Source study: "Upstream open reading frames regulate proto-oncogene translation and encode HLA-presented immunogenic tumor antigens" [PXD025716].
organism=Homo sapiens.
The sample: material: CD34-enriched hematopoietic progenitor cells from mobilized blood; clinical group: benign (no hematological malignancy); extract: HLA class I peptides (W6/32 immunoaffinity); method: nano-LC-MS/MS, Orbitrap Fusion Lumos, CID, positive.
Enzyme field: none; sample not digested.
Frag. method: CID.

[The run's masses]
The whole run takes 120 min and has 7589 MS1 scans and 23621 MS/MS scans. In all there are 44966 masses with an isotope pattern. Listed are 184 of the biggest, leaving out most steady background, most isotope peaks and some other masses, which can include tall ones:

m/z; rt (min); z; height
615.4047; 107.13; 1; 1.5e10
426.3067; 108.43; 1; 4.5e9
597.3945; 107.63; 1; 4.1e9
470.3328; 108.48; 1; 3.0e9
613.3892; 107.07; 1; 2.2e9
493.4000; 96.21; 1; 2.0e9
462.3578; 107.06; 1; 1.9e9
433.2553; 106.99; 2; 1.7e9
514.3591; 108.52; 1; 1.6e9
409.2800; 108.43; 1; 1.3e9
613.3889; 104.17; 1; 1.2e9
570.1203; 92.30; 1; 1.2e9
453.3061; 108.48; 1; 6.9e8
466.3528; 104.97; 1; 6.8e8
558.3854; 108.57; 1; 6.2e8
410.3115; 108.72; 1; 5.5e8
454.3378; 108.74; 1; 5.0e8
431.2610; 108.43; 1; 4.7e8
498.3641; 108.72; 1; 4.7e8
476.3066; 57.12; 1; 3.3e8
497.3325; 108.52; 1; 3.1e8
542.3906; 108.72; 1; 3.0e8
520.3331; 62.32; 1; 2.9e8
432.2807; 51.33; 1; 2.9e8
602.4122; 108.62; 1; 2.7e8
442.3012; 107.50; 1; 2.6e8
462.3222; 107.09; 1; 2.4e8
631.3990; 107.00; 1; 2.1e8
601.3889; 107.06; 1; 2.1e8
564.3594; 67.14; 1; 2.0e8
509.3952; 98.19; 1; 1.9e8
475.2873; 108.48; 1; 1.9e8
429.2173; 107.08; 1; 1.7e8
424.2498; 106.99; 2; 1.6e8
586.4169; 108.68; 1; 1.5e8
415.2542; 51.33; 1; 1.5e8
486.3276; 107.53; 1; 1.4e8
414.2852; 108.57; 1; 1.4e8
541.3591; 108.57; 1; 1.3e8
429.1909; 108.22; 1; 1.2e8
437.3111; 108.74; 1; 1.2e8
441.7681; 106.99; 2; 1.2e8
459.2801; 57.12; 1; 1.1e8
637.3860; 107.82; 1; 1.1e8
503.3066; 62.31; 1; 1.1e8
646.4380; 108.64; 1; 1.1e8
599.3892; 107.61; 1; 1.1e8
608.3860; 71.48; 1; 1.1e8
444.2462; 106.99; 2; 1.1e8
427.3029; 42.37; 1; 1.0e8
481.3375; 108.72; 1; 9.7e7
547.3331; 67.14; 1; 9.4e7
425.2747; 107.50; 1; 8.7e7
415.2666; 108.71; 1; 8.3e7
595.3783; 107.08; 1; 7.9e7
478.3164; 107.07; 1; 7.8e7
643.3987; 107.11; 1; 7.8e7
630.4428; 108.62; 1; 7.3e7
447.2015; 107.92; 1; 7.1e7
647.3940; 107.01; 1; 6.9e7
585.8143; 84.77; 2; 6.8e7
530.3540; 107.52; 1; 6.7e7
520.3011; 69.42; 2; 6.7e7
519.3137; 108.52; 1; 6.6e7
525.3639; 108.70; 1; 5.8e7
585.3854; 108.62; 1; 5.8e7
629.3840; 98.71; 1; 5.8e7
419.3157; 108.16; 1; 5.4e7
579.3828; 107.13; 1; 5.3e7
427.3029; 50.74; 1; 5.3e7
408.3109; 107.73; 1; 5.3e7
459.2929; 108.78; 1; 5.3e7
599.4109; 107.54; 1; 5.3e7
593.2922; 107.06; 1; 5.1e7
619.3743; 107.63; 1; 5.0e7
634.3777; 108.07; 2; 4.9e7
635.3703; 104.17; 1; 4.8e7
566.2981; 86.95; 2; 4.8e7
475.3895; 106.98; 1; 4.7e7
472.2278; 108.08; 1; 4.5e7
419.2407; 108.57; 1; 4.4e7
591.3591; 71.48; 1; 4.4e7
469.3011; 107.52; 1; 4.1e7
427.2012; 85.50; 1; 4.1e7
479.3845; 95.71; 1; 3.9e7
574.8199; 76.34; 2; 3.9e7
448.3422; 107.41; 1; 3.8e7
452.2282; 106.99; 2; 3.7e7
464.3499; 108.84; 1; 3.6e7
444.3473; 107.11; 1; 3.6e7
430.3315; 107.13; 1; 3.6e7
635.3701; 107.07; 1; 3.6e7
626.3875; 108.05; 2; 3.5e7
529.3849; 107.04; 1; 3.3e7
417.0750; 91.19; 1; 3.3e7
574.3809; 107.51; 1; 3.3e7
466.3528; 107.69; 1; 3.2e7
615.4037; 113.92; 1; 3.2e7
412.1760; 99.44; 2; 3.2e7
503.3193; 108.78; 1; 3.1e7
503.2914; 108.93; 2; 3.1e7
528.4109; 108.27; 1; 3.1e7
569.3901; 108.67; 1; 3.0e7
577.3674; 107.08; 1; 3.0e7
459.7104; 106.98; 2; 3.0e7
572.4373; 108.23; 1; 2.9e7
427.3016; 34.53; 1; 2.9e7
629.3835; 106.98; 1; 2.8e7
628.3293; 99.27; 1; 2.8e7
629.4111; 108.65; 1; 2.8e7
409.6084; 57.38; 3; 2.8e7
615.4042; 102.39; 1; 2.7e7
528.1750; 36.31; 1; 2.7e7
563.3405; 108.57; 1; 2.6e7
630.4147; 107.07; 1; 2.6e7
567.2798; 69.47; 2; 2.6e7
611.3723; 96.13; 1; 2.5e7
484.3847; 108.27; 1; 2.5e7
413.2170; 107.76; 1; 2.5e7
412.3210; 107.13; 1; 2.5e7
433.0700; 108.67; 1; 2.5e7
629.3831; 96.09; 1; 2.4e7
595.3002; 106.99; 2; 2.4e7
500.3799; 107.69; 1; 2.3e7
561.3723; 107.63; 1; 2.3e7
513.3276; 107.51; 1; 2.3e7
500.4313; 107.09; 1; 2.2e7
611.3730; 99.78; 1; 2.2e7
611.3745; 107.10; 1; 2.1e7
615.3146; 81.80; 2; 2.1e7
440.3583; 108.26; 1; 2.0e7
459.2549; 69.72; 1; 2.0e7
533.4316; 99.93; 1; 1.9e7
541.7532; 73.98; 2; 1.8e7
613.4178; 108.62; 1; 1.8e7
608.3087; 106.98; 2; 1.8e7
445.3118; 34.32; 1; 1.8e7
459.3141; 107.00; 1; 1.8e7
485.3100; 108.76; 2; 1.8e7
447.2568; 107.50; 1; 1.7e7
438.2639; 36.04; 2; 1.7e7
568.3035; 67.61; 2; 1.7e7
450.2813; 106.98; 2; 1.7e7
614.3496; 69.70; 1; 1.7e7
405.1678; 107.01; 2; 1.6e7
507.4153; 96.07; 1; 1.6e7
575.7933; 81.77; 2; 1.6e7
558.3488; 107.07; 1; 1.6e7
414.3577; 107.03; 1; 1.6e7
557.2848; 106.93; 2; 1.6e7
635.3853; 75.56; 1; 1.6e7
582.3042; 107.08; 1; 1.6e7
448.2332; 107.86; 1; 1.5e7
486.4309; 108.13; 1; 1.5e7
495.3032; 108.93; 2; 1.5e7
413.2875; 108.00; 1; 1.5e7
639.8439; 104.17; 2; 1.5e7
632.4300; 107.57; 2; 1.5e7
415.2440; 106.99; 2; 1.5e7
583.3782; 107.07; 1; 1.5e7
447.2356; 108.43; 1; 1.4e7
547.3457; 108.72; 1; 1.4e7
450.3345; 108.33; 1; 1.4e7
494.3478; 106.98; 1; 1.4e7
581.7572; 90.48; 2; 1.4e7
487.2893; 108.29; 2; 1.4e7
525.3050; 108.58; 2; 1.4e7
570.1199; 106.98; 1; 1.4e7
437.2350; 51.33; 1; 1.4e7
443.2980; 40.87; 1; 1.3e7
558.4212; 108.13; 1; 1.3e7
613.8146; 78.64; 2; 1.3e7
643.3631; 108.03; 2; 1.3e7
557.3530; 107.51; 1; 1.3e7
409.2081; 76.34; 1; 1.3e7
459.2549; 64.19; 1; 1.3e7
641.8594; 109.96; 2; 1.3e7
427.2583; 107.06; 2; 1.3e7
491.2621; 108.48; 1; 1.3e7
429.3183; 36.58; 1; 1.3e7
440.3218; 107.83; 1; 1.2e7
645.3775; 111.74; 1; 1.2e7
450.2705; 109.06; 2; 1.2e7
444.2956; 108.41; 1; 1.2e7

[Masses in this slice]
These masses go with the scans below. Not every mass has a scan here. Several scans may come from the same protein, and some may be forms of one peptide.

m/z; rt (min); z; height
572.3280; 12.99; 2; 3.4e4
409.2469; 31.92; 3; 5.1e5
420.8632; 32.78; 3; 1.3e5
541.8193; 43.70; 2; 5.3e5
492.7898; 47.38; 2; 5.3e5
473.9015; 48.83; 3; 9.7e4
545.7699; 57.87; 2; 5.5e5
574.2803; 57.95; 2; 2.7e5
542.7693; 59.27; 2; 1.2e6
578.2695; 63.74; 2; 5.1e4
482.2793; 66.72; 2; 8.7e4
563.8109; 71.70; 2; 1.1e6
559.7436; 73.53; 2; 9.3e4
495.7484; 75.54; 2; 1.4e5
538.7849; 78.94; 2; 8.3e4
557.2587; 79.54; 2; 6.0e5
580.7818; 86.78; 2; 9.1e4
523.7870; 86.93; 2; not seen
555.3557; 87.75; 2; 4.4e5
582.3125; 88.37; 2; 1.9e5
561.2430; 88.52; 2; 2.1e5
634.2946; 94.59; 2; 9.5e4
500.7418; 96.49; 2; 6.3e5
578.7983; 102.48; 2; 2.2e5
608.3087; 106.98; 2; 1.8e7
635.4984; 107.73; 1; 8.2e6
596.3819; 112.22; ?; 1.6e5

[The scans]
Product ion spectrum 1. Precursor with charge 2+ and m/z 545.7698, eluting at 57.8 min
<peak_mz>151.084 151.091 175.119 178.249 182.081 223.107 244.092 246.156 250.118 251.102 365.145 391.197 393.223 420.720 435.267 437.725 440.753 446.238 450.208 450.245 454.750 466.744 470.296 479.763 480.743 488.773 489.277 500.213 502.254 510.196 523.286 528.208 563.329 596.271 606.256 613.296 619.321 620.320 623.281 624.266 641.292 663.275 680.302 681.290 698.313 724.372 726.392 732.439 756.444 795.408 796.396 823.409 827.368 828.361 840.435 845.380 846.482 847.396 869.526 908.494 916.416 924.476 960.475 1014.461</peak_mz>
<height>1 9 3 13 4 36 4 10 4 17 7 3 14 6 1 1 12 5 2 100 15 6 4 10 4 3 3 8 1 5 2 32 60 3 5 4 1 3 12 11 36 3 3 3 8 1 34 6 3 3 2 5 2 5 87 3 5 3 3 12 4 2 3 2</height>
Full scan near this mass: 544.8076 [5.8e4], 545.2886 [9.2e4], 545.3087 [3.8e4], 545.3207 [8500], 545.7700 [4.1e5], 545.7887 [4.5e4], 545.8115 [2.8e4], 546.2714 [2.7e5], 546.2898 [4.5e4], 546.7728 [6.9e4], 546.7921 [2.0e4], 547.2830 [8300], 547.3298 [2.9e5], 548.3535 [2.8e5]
Likeliest peptide: SYNYLGFAR
Posterior probability: 0.99
Peak identities:
ion	m/z
y1	175.119
a2	223.107
y2	246.156
b2	251.102
b3	365.145
internal NYL	391.197
y3	393.223
y7++	420.720
y4	450.245
a4	500.213
y8++	502.254
b4-H2O	510.196
b4	528.208
y5	563.329
a5	613.296
b5-H2O	623.281
b5-NH3	624.266
b5	641.292
b6-H2O	680.302
b6-NH3	681.290
b6	698.313
y6	726.392
y7-NH3	823.409
b7-H2O	827.368
b7-NH3	828.361
y7	840.435
b7	845.380
b8	916.416
Probably mixed in: NENPLRALY, 2+, precursor 545.29. Ions: y1 182.081, b2 244.092, b6 724.372, y6 732.439, b7 795.408, y7 846.482, b8 908.494

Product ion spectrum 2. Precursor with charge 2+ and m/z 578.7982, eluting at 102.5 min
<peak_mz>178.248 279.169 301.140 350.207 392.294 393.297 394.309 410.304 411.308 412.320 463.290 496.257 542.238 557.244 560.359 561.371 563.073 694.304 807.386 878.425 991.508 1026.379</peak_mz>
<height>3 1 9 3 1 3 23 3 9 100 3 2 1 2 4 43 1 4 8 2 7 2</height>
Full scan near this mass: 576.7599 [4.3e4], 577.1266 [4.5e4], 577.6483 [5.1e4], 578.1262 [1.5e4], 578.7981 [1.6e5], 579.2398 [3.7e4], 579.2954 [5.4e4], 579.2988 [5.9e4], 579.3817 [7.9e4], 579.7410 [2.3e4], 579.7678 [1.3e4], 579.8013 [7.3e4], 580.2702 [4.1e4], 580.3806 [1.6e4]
Likeliest peptide: SYSQDLIALF
Posterior probability: 0.90
Peak identities:
ion	m/z
y2	279.169
y3	350.207
y4	463.290
b6	694.304
b7	807.386
b8	878.425
b9	991.508

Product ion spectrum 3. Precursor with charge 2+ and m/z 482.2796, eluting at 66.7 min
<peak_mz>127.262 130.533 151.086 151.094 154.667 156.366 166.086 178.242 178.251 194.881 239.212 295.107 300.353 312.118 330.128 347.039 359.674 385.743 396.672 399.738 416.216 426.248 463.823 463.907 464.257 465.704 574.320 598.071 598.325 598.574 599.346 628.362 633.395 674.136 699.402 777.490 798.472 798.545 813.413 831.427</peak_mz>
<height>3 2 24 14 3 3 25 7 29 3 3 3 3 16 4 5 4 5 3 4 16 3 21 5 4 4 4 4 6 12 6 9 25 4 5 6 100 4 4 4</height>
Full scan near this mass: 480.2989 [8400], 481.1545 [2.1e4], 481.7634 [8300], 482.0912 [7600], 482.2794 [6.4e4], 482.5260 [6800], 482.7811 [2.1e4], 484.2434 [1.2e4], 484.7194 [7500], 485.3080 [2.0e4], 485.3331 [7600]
Likeliest peptide: GELKISAVF
Posterior probability: 0.90
Not ruled out: ADLKSALVF (prob. 0.05)
Another sequence also explains some of the peaks.
Peak identities (top candidate):
ion	m/z
y1	166.086
b8++	399.738
b6	628.362
b7	699.402
y7	777.490
b8	798.472

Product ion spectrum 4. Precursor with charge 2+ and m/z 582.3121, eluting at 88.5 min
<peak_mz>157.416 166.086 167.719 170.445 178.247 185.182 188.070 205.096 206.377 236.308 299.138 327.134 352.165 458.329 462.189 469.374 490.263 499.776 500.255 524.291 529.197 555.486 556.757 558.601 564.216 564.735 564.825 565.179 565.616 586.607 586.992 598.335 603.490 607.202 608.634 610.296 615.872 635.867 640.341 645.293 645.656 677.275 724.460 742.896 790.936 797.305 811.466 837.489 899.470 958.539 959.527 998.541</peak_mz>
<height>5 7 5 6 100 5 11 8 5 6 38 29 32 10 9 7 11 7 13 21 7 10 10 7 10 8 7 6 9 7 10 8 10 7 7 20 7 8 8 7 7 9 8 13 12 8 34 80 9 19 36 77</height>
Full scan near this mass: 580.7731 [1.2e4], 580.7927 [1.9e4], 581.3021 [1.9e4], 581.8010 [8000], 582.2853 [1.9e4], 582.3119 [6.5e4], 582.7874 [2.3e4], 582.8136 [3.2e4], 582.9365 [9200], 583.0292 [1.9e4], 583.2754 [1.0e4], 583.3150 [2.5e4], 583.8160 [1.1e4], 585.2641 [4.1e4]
Likeliest peptide: YYSLIKMVF
Posterior probability: 0.99
Peak identities:
ion	m/z
y1	166.086
a2	299.138
b2	327.134
b8++	499.776
y4	524.291
b5	640.341
y7	837.489
b7	899.470
b8	998.541

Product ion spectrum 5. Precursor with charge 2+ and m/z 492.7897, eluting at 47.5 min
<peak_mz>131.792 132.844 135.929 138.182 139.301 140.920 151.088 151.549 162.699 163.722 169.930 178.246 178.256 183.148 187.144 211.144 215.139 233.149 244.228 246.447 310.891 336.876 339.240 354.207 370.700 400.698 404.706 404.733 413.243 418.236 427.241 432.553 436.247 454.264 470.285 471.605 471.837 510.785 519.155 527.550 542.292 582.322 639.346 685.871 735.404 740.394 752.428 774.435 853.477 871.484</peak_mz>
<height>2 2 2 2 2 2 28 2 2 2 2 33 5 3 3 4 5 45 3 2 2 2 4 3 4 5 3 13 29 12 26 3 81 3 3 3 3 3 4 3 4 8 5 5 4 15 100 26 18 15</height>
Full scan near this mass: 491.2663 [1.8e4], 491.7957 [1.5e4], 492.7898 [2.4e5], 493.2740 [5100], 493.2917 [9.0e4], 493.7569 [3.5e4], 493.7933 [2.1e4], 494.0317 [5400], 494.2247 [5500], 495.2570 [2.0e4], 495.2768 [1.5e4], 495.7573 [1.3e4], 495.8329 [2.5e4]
Likeliest peptide: LPKDQGITL
Posterior probability: 0.99
Peak identities:
ion	m/z
a2	183.148
b2	211.144
y2-H2O	215.139
y2	233.149
b3	339.240
b8-H2O++	418.236
b8++	427.241
y8++	436.247
b4	454.264
b5	582.322
b6	639.346
b7-NH3	735.404
b7	752.428
y7	774.435
b8	853.477
y8	871.484

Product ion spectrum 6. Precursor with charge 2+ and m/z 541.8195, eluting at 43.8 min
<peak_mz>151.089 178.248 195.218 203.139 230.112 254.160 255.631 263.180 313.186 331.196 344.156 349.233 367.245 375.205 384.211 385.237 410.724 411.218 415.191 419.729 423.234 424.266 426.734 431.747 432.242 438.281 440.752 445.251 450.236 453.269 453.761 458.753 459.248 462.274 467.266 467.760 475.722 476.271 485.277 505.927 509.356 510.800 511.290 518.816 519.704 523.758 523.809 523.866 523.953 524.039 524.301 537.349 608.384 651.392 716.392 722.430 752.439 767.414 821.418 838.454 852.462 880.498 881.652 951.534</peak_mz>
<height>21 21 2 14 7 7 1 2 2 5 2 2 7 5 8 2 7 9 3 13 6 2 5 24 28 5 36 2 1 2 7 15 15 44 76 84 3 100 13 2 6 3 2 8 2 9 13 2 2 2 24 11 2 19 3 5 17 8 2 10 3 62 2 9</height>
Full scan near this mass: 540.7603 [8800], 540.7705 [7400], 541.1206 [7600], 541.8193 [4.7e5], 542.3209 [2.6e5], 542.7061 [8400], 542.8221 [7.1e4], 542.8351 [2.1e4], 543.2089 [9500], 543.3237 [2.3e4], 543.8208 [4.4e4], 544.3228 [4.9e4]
Likeliest peptide: LPRAVNTQAL
Posterior probability: 0.99
Peak identities:
ion	m/z
y2	203.139
internal TQ	230.112
internal PR	254.160
y3-H2O	313.186
y3	331.196
internal NTQ	344.156
b3-H2O	349.233
b3	367.245
internal NTQA	415.191
internal PRAV	424.266
b8-H2O++	431.747
y4	432.242
b4	438.281
b8++	440.752
b9-H2O++	467.266
b9-NH3++	467.760
b9++	476.271
y9++	485.277
a5	509.356
b5	537.349
b6	651.392
y7	716.392
b7	752.439
b8	880.498
b9	951.534

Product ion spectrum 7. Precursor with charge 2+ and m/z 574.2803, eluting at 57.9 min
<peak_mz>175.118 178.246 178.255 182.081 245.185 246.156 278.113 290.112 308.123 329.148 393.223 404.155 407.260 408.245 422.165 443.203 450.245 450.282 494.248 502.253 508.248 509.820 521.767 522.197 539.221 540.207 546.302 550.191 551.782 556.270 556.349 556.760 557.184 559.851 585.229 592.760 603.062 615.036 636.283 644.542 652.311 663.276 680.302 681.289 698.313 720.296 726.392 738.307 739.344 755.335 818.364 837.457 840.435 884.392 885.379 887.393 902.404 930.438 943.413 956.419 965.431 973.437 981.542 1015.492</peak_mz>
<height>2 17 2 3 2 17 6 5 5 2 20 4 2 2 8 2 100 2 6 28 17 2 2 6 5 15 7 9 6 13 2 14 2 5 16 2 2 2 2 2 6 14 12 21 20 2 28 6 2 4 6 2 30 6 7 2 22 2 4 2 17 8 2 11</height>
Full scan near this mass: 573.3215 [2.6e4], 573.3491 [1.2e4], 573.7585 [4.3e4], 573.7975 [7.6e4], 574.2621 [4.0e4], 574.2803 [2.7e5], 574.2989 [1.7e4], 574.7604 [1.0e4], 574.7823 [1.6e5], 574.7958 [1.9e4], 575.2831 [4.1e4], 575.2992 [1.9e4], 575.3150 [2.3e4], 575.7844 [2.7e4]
Relative to scan 1, the neutral mass is about 57.02 Da heavier. Recurring here: scan 1's y1, y2, y3, y4, y6, y7 and y8++. Shifted by that mass: scan 1's b2 to 308.123 (b3 here), b3 to 422.165 (b4 here), b4 to 585.229 (b5 here), b5 to 698.313 (b6 here), b6 to 755.335 (b7 here).
Likeliest peptide: GSYNYLGFAR
Posterior probability: 0.99
Peak identities:
ion	m/z
y1	175.118
y2	246.156
internal YN	278.113
b3-H2O	290.112
b3	308.123
y3	393.223
b4-H2O	404.155
b4	422.165
y4	450.245
y8++	502.253
y5-NH3	546.302
b5	585.229
b6-H2O	680.302
b6-NH3	681.289
b6	698.313
y6	726.392
b7-NH3	738.307
b7	755.335
y7	840.435
b8-H2O	884.392
b8-NH3	885.379
b8	902.404
b9-NH3	956.419
b9	973.437

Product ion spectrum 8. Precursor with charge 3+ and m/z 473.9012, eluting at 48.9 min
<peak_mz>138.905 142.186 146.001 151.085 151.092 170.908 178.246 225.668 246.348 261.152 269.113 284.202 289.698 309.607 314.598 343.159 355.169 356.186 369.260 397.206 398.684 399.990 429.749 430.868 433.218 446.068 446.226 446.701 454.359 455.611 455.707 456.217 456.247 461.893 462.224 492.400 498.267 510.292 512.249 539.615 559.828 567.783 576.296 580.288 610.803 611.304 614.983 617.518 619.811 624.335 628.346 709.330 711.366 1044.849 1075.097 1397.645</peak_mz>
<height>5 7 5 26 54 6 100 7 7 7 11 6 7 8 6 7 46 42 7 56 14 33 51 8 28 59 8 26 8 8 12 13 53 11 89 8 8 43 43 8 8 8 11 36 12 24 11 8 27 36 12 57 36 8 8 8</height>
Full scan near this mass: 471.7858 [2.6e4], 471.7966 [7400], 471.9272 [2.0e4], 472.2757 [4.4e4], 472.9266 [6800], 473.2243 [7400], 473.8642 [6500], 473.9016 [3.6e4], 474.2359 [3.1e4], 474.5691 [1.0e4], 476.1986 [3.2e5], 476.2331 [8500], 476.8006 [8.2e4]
Likeliest peptide: REFFESNIKSY
Posterior probability: 0.99
Peak identities:
ion	m/z
y2	269.113
b5++	355.169
y6++	356.186
y3	397.206
b6++	398.684
b3	433.218
b7-H2O++	446.701
b7++	455.707
y4	510.292
b8++	512.249
b9++	576.296
b4	580.288
b10-H2O++	610.803
b10-NH3++	611.304
b10++	619.811
y5	624.335
b5	709.330
y6	711.366

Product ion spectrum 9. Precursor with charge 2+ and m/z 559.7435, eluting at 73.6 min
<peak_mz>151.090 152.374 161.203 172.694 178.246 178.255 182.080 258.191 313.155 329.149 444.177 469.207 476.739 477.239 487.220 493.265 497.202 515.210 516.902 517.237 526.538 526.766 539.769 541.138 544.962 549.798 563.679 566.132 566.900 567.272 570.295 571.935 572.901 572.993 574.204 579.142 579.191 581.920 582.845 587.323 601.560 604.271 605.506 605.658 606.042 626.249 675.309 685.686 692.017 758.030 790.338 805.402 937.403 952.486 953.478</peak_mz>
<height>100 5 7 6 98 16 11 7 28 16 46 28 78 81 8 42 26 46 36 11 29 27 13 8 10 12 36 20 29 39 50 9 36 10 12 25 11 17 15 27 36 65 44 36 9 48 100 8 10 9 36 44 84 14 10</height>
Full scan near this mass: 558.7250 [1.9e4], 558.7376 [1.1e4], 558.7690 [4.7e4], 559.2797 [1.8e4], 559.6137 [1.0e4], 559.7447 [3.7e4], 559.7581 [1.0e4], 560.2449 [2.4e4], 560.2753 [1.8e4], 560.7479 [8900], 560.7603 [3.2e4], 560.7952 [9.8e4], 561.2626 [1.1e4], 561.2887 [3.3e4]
Likeliest peptide: QEQAFADFY
Posterior probability: 0.90
Peak identities:
ion	m/z
y1	182.080
y2	329.149
y3	444.177
y4-H2O	497.202
y4	515.210
b5	604.271
b6	675.309
b7	790.338
b8	937.403

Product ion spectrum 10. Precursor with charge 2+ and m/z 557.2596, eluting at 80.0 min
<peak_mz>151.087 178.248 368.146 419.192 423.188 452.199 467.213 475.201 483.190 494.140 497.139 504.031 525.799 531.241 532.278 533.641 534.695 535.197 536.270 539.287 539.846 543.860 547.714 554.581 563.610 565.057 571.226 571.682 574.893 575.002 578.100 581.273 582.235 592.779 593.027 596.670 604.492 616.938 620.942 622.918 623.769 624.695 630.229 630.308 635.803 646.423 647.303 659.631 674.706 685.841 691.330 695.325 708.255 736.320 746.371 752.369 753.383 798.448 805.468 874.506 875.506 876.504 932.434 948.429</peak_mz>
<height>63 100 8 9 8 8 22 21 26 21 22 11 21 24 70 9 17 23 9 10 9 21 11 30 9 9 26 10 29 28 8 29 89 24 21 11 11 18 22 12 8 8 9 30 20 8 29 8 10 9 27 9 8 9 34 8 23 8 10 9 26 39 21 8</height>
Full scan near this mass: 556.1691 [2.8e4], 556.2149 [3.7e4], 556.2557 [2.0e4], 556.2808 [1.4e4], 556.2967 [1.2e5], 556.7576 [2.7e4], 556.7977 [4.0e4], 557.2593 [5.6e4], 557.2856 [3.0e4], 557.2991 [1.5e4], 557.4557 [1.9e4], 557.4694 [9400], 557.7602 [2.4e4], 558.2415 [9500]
Likeliest peptide: AEAFLDVGEY
Posterior probability: 0.99
Peak identities:
ion	m/z
y3	368.146
b4	419.192
y4	467.213
b5	532.278
y5	582.235
b6	647.303
y6	695.325
b7	746.371
b9	932.434
Probably mixed in: AEVDYLEQF, 2+, precursor 557.26. Ions: y3 423.188, y4 536.270, b6 691.330, b8 948.429

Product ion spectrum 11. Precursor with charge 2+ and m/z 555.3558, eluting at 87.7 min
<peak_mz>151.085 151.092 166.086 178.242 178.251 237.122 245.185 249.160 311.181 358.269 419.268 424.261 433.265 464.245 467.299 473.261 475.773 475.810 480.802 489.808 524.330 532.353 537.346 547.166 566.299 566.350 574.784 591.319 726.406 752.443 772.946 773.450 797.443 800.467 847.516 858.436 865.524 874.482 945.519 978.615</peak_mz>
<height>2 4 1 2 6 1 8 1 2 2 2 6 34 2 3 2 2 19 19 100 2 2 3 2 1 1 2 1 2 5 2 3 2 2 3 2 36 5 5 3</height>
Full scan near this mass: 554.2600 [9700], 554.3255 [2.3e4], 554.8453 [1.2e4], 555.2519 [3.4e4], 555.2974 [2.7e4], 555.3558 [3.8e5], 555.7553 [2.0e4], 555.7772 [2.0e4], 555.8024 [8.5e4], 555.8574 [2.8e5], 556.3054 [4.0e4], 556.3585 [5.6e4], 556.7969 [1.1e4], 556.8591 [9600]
Likeliest peptide: GPRGALSLLLL
Posterior probability: 0.90
Peak identities:
ion	m/z
y2	245.185
b3	311.181
y3	358.269
b9-H2O++	424.261
b9++	433.265
b10-H2O++	480.802
b10++	489.808
b8	752.443
b9-H2O	847.516
b9	865.524
b10	978.615

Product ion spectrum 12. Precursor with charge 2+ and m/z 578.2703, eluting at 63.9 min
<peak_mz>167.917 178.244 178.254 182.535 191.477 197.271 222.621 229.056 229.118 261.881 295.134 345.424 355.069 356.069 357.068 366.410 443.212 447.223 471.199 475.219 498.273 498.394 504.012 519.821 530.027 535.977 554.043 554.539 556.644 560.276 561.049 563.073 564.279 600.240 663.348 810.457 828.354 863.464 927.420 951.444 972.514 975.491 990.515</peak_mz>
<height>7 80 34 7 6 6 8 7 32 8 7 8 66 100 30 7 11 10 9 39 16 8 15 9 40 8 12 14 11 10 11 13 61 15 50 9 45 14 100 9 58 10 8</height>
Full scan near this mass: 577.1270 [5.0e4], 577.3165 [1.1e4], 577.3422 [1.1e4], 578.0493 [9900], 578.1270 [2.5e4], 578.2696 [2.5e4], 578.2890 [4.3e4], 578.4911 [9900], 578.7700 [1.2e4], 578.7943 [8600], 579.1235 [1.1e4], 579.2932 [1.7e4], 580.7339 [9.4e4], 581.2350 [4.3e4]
Likeliest peptide: VEVDLEHEW
Posterior probability: 0.99
Peak identities:
ion	m/z
b2	229.118
b4	443.212
y3	471.199
y4	600.240
y6	828.354
y7	927.420
b8	951.444

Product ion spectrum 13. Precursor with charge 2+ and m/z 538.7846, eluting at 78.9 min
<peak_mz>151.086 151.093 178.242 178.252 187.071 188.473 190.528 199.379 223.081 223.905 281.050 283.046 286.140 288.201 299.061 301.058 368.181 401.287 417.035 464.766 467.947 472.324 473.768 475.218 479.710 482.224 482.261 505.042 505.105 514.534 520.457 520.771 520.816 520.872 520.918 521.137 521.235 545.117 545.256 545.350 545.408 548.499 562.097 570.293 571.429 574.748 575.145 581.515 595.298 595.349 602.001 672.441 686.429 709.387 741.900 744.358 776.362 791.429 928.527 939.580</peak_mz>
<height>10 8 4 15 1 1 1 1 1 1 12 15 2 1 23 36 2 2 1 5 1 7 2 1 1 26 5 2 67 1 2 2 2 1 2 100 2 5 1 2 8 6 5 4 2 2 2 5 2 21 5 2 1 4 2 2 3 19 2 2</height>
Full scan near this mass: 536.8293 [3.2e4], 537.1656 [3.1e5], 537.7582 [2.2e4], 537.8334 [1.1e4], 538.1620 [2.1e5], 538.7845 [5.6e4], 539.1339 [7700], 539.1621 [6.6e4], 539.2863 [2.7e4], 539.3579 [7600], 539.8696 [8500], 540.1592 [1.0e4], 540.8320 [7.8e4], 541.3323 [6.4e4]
Likeliest peptide: GEVPVLNVSY
Posterior probability: 0.99
Peak identities:
ion	m/z
b2	187.071
b3	286.140
y3	368.181
y4	482.224
b5	482.261
b6	595.349
b7	709.387
y7	791.429

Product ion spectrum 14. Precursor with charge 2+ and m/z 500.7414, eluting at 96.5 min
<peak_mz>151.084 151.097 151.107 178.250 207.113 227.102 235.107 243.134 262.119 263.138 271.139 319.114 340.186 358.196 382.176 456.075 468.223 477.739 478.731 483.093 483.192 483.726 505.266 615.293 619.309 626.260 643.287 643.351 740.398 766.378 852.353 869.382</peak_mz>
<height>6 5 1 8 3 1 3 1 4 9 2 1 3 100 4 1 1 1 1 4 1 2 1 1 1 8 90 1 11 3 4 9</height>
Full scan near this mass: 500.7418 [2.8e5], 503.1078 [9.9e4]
Likeliest peptide: AYFNFPEL
Posterior probability: 0.99
Peak identities:
ion	m/z
a2	207.113
internal PE	227.102
b2	235.107
y2-H2O	243.134
internal FN	262.119
y3-H2O	340.186
y3	358.196
b3	382.176
y4	505.266
a5	615.293
y5	619.309
b5-NH3	626.260
b5	643.287
y6	766.378
b7-NH3	852.353
b7	869.382

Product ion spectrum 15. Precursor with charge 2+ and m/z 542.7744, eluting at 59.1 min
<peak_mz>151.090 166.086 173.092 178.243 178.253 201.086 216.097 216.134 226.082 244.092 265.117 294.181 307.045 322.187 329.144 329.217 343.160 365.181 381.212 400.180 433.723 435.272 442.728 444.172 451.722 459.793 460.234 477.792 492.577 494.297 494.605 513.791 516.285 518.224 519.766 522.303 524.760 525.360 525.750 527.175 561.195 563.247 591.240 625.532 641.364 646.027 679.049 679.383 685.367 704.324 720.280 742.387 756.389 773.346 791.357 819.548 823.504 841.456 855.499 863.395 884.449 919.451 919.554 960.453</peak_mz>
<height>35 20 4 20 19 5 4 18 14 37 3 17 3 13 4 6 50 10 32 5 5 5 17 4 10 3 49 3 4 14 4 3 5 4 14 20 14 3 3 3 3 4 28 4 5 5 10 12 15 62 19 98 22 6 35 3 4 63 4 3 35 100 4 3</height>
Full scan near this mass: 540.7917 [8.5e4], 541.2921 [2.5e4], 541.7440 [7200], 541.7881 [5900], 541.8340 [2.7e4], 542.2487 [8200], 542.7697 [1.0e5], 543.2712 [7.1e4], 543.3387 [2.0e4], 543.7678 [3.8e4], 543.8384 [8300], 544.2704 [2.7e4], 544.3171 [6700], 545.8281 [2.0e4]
Likeliest peptide: NEVGYSIRF
Posterior probability: 0.99
Peak identities:
ion	m/z
y1	166.086
a2	216.097
b2-H2O	226.082
b2	244.092
y2	322.187
b3	343.160
b4	400.180
y3	435.272
b8-NH3++	451.722
b8++	460.234
y4	522.303
b5	563.247
y5	685.367
y6	742.387
y7	841.456
Probably mixed in: AEQDFISKF, 2+, precursor 542.77. Ions: b2 201.086, y2 294.181, b3 329.144, y3 381.212, b4 444.172, y4 494.297, b5 591.240, y5 641.364, b6 704.324, y6 756.389, b7 791.357, y7 884.449, b8 919.451

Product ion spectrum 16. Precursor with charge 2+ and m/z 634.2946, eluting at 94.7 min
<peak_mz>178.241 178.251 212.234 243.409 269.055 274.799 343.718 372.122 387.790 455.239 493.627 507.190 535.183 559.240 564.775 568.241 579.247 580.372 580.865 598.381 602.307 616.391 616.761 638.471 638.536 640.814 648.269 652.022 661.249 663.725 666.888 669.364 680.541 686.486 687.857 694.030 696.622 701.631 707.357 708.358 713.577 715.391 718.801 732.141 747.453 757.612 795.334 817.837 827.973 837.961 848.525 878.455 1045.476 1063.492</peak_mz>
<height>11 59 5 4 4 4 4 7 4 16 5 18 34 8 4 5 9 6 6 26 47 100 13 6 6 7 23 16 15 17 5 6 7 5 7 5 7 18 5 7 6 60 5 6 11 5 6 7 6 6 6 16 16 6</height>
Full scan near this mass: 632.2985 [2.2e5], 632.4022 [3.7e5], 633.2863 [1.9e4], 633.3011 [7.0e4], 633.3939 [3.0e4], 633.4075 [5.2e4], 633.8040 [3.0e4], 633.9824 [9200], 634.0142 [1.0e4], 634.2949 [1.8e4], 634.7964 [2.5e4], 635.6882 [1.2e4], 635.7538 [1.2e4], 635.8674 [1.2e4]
Likeliest peptide: EEMYLFHIW
Posterior probability: 0.99
Peak identities:
ion	m/z
b3-H2O	372.122
y3	455.239
b4-H2O	535.183
y4	602.307
b5-H2O	648.269
y5	715.391
b6-H2O	795.334
y6	878.455
b8-H2O	1045.476
b8	1063.492

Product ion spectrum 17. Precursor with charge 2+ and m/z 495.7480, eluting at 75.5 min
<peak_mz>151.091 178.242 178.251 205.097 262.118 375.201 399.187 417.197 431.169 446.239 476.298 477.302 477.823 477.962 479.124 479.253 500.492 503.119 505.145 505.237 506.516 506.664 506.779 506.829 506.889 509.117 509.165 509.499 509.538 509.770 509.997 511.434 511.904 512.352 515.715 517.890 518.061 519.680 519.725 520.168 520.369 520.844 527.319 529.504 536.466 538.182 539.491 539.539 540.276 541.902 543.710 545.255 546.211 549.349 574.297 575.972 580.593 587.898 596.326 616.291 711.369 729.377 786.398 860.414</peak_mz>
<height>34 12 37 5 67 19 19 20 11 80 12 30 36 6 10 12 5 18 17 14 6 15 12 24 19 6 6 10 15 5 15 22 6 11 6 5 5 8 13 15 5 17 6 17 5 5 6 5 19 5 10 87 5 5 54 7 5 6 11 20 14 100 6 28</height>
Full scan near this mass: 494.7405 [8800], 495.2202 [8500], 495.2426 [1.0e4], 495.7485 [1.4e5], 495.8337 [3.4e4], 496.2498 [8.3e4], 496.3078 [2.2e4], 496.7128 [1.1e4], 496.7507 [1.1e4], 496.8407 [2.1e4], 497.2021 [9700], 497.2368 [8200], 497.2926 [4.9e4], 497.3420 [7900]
Likeliest peptide: SESIQALGW
Posterior probability: 0.99
Peak identities:
ion	m/z
y1	205.097
y2	262.118
y3	375.201
b4-H2O	399.187
b4	417.197
y4	446.239
b5	545.255
y5	574.297
b6	616.291
b7-H2O	711.369
b7	729.377
b8	786.398

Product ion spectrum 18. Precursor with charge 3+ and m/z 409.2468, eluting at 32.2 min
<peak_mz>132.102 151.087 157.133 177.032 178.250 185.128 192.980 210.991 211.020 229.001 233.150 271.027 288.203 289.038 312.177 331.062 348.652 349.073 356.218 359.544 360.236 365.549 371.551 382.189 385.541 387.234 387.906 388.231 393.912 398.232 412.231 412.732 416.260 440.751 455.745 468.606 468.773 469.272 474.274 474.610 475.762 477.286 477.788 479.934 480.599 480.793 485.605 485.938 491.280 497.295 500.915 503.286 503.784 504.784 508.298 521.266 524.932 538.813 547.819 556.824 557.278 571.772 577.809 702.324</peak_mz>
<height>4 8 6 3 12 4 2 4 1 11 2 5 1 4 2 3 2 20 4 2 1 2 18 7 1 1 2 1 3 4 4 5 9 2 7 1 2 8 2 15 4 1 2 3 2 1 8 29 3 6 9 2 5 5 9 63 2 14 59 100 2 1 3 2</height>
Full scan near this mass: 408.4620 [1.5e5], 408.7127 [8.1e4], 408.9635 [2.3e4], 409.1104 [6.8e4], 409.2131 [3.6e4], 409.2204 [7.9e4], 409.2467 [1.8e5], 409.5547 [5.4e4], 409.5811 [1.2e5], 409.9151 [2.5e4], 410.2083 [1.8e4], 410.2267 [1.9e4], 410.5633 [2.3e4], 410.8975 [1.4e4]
Likeliest peptide: no confident match

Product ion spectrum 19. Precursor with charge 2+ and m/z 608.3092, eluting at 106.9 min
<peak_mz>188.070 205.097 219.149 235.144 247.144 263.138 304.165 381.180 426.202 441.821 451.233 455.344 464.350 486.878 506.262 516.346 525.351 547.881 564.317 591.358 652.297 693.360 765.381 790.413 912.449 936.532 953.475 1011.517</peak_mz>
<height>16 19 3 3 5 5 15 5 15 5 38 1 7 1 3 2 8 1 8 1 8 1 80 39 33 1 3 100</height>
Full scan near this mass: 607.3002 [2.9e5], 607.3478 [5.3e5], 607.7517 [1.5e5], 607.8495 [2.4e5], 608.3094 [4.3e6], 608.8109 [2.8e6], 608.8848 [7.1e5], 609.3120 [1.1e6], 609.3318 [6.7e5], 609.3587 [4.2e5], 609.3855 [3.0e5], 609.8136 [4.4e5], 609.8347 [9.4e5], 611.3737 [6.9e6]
Likeliest peptide: VYYPELFVW
Posterior probability: 0.99
Peak identities:
ion	m/z
y1	205.097
internal FV-CO	219.149
a2	235.144
internal FV	247.144
b2	263.138
y2	304.165
b3	426.202
y3	451.233
y4	564.317
b5	652.297
y5	693.360
b6	765.381
y6	790.413
b7	912.449
y7	953.475
b8	1011.517

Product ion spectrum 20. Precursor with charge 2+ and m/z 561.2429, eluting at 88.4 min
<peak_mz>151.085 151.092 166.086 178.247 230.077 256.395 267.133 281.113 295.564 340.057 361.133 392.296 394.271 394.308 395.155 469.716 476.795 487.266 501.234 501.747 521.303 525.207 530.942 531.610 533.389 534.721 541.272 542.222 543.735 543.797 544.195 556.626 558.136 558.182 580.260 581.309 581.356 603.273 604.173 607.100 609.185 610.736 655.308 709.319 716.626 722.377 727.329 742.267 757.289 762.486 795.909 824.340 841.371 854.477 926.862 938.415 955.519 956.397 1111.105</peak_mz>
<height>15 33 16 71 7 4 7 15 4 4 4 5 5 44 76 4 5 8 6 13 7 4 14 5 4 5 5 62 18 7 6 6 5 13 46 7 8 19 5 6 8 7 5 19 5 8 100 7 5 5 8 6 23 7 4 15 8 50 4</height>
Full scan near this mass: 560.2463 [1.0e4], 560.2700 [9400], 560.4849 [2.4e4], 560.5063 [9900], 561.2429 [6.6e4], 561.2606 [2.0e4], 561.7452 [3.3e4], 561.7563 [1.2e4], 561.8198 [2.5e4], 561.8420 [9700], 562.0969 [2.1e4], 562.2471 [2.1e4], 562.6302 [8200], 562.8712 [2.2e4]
Likeliest peptide: EYSSLFNDF
Posterior probability: 0.99
Peak identities:
ion	m/z
y1	166.086
internal ND	230.077
y2	281.113
y3	395.155
y4	542.222
b5	580.260
y5	655.308
b6-H2O	709.319
b6	727.329
b7-NH3	824.340
b7	841.371
b8	956.397

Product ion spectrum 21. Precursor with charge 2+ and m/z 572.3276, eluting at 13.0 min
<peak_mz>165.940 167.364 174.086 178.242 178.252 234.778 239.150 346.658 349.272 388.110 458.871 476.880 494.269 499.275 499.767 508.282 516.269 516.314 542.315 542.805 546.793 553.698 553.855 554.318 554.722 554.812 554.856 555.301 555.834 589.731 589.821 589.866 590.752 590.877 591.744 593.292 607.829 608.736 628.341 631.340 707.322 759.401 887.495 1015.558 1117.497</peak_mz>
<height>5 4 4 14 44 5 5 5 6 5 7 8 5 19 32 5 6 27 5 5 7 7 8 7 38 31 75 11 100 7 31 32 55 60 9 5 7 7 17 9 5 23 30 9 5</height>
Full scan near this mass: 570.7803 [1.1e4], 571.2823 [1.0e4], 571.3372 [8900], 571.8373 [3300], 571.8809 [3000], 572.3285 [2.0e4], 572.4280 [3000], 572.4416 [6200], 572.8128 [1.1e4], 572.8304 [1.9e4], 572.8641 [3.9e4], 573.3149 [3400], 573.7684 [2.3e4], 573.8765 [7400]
Likeliest peptide: KQKQDVIER
Posterior probability: 0.99
Peak identities:
ion	m/z
b2-H2O	239.150
y8-H2O++	499.275
y8-NH3++	499.767
y8++	508.282
y4	516.314
b5	628.341
y5	631.340
y6	759.401
y7	887.495
y8	1015.558

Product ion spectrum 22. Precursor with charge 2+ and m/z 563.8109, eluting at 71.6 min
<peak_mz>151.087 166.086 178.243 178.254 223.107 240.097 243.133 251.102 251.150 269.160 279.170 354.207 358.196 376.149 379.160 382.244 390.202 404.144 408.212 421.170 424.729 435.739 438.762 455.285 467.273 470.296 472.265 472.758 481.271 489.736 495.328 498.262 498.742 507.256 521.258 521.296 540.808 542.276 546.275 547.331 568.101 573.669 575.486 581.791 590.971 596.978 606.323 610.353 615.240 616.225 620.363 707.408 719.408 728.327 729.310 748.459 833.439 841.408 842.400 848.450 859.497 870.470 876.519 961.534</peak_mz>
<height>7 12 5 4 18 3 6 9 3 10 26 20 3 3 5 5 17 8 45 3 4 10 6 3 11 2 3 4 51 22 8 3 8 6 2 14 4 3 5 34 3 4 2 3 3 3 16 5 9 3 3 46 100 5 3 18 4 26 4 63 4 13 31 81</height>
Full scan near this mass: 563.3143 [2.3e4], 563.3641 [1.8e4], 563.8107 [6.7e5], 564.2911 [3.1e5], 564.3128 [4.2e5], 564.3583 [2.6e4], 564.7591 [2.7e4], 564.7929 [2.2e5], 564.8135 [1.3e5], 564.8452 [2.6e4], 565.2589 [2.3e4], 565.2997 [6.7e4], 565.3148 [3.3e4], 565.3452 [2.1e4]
Likeliest peptide: SYQKVIELF
Posterior probability: 0.99
Peak identities:
ion	m/z
y1	166.086
a2	223.107
internal IE	243.133
b2	251.102
y2	279.170
b3	379.160
y3-H2O	390.202
y3	408.212
b7++	424.729
y7++	438.762
internal VIEL	455.285
internal KVIE	470.296
b8-H2O++	472.265
b8-NH3++	472.758
b8++	481.271
b4	507.256
y4	521.296
b5	606.323
y5	620.363
b6	719.408
y6	748.459
b7	848.450
y7-NH3	859.497
y7	876.519
b8	961.534

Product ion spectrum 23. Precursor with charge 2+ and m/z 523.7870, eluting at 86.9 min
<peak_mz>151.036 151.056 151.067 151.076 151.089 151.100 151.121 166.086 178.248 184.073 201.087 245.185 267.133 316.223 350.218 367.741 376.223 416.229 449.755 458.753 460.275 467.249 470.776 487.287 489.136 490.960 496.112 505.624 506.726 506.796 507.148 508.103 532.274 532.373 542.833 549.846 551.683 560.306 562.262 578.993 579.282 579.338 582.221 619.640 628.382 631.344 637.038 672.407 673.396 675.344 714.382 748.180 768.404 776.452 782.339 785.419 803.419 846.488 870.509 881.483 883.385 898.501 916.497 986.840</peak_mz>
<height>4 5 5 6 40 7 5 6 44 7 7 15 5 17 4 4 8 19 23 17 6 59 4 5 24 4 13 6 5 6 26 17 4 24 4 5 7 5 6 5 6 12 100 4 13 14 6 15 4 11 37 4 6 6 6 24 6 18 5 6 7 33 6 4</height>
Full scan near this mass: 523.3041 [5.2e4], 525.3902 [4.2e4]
Likeliest peptide: AEAFLVHLF
Posterior probability: 0.90
Peak identities:
ion	m/z
y1	166.086
b2	201.087
y3	416.229
b5	532.274
y5	628.382
b6	631.344
b7	768.404
y7	846.488
b8	881.483

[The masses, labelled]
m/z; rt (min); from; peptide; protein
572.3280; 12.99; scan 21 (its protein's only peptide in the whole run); KQKQDVIER; SMC5 (rests on one peptide)
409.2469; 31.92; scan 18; unassigned; -
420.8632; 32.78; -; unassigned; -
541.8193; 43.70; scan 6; LPRAVNTQAL; SNX2
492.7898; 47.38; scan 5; LPKDQGITL; CCNDBP1
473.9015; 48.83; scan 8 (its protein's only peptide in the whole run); REFFESNIKSY; TSPAN14 (rests on one peptide)
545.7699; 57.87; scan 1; SYNYLGFAR; SPTLC2
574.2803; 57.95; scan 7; GSYNYLGFAR; SPTLC2
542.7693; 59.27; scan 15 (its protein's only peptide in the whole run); NEVGYSIRF; DHX16 (rests on one peptide)
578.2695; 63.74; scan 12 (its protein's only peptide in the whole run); VEVDLEHEW; CAD (rests on one peptide)
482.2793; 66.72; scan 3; GELKISAVF; ZMYM4
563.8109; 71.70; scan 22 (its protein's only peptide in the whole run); SYQKVIELF; PBK (rests on one peptide)
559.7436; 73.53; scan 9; QEQAFADFY; SNX2
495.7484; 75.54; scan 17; SESIQALGW; CAP1
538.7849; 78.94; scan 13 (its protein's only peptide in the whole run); GEVPVLNVSY; ABCE1 (rests on one peptide)
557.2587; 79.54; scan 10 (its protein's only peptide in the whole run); AEAFLDVGEY; GTF3C3 (rests on one peptide)
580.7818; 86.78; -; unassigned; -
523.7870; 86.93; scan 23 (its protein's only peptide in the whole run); AEAFLVHLF; CENPA (rests on one peptide)
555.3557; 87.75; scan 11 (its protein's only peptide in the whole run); GPRGALSLLLL; GP1BB (rests on one peptide)
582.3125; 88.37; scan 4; YYSLIKMVF; RNF213
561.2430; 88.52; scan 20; EYSSLFNDF; DDX60
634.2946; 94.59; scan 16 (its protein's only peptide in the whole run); EEMYLFHIW; SUSD1 (rests on one peptide)
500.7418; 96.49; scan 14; AYFNFPEL; DDX60
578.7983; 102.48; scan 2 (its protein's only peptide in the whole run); SYSQDLIALF; SMARCAL1 (rests on one peptide)
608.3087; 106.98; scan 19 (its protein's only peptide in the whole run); VYYPELFVW; NREP (rests on one peptide)
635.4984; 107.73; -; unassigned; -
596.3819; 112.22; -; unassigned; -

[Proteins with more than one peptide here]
- Scans 1 and 7: 2 peptides of Serine palmitoyltransferase 2 (SPTLC2, O15270). These scans cover residues 174-183 of its 562 residues.
- Scans 6 and 9: 2 peptides of Sorting nexin-2 (SNX2, O60749). These scans cover residues 267-276 and 379-387 of its 519 residues.
- Scans 14 and 20: 2 peptides of Probable ATP-dependent RNA helicase DDX60 (DDX60, Q8IY21). These scans cover residues 25-33 and 93-100 of its 1712 residues.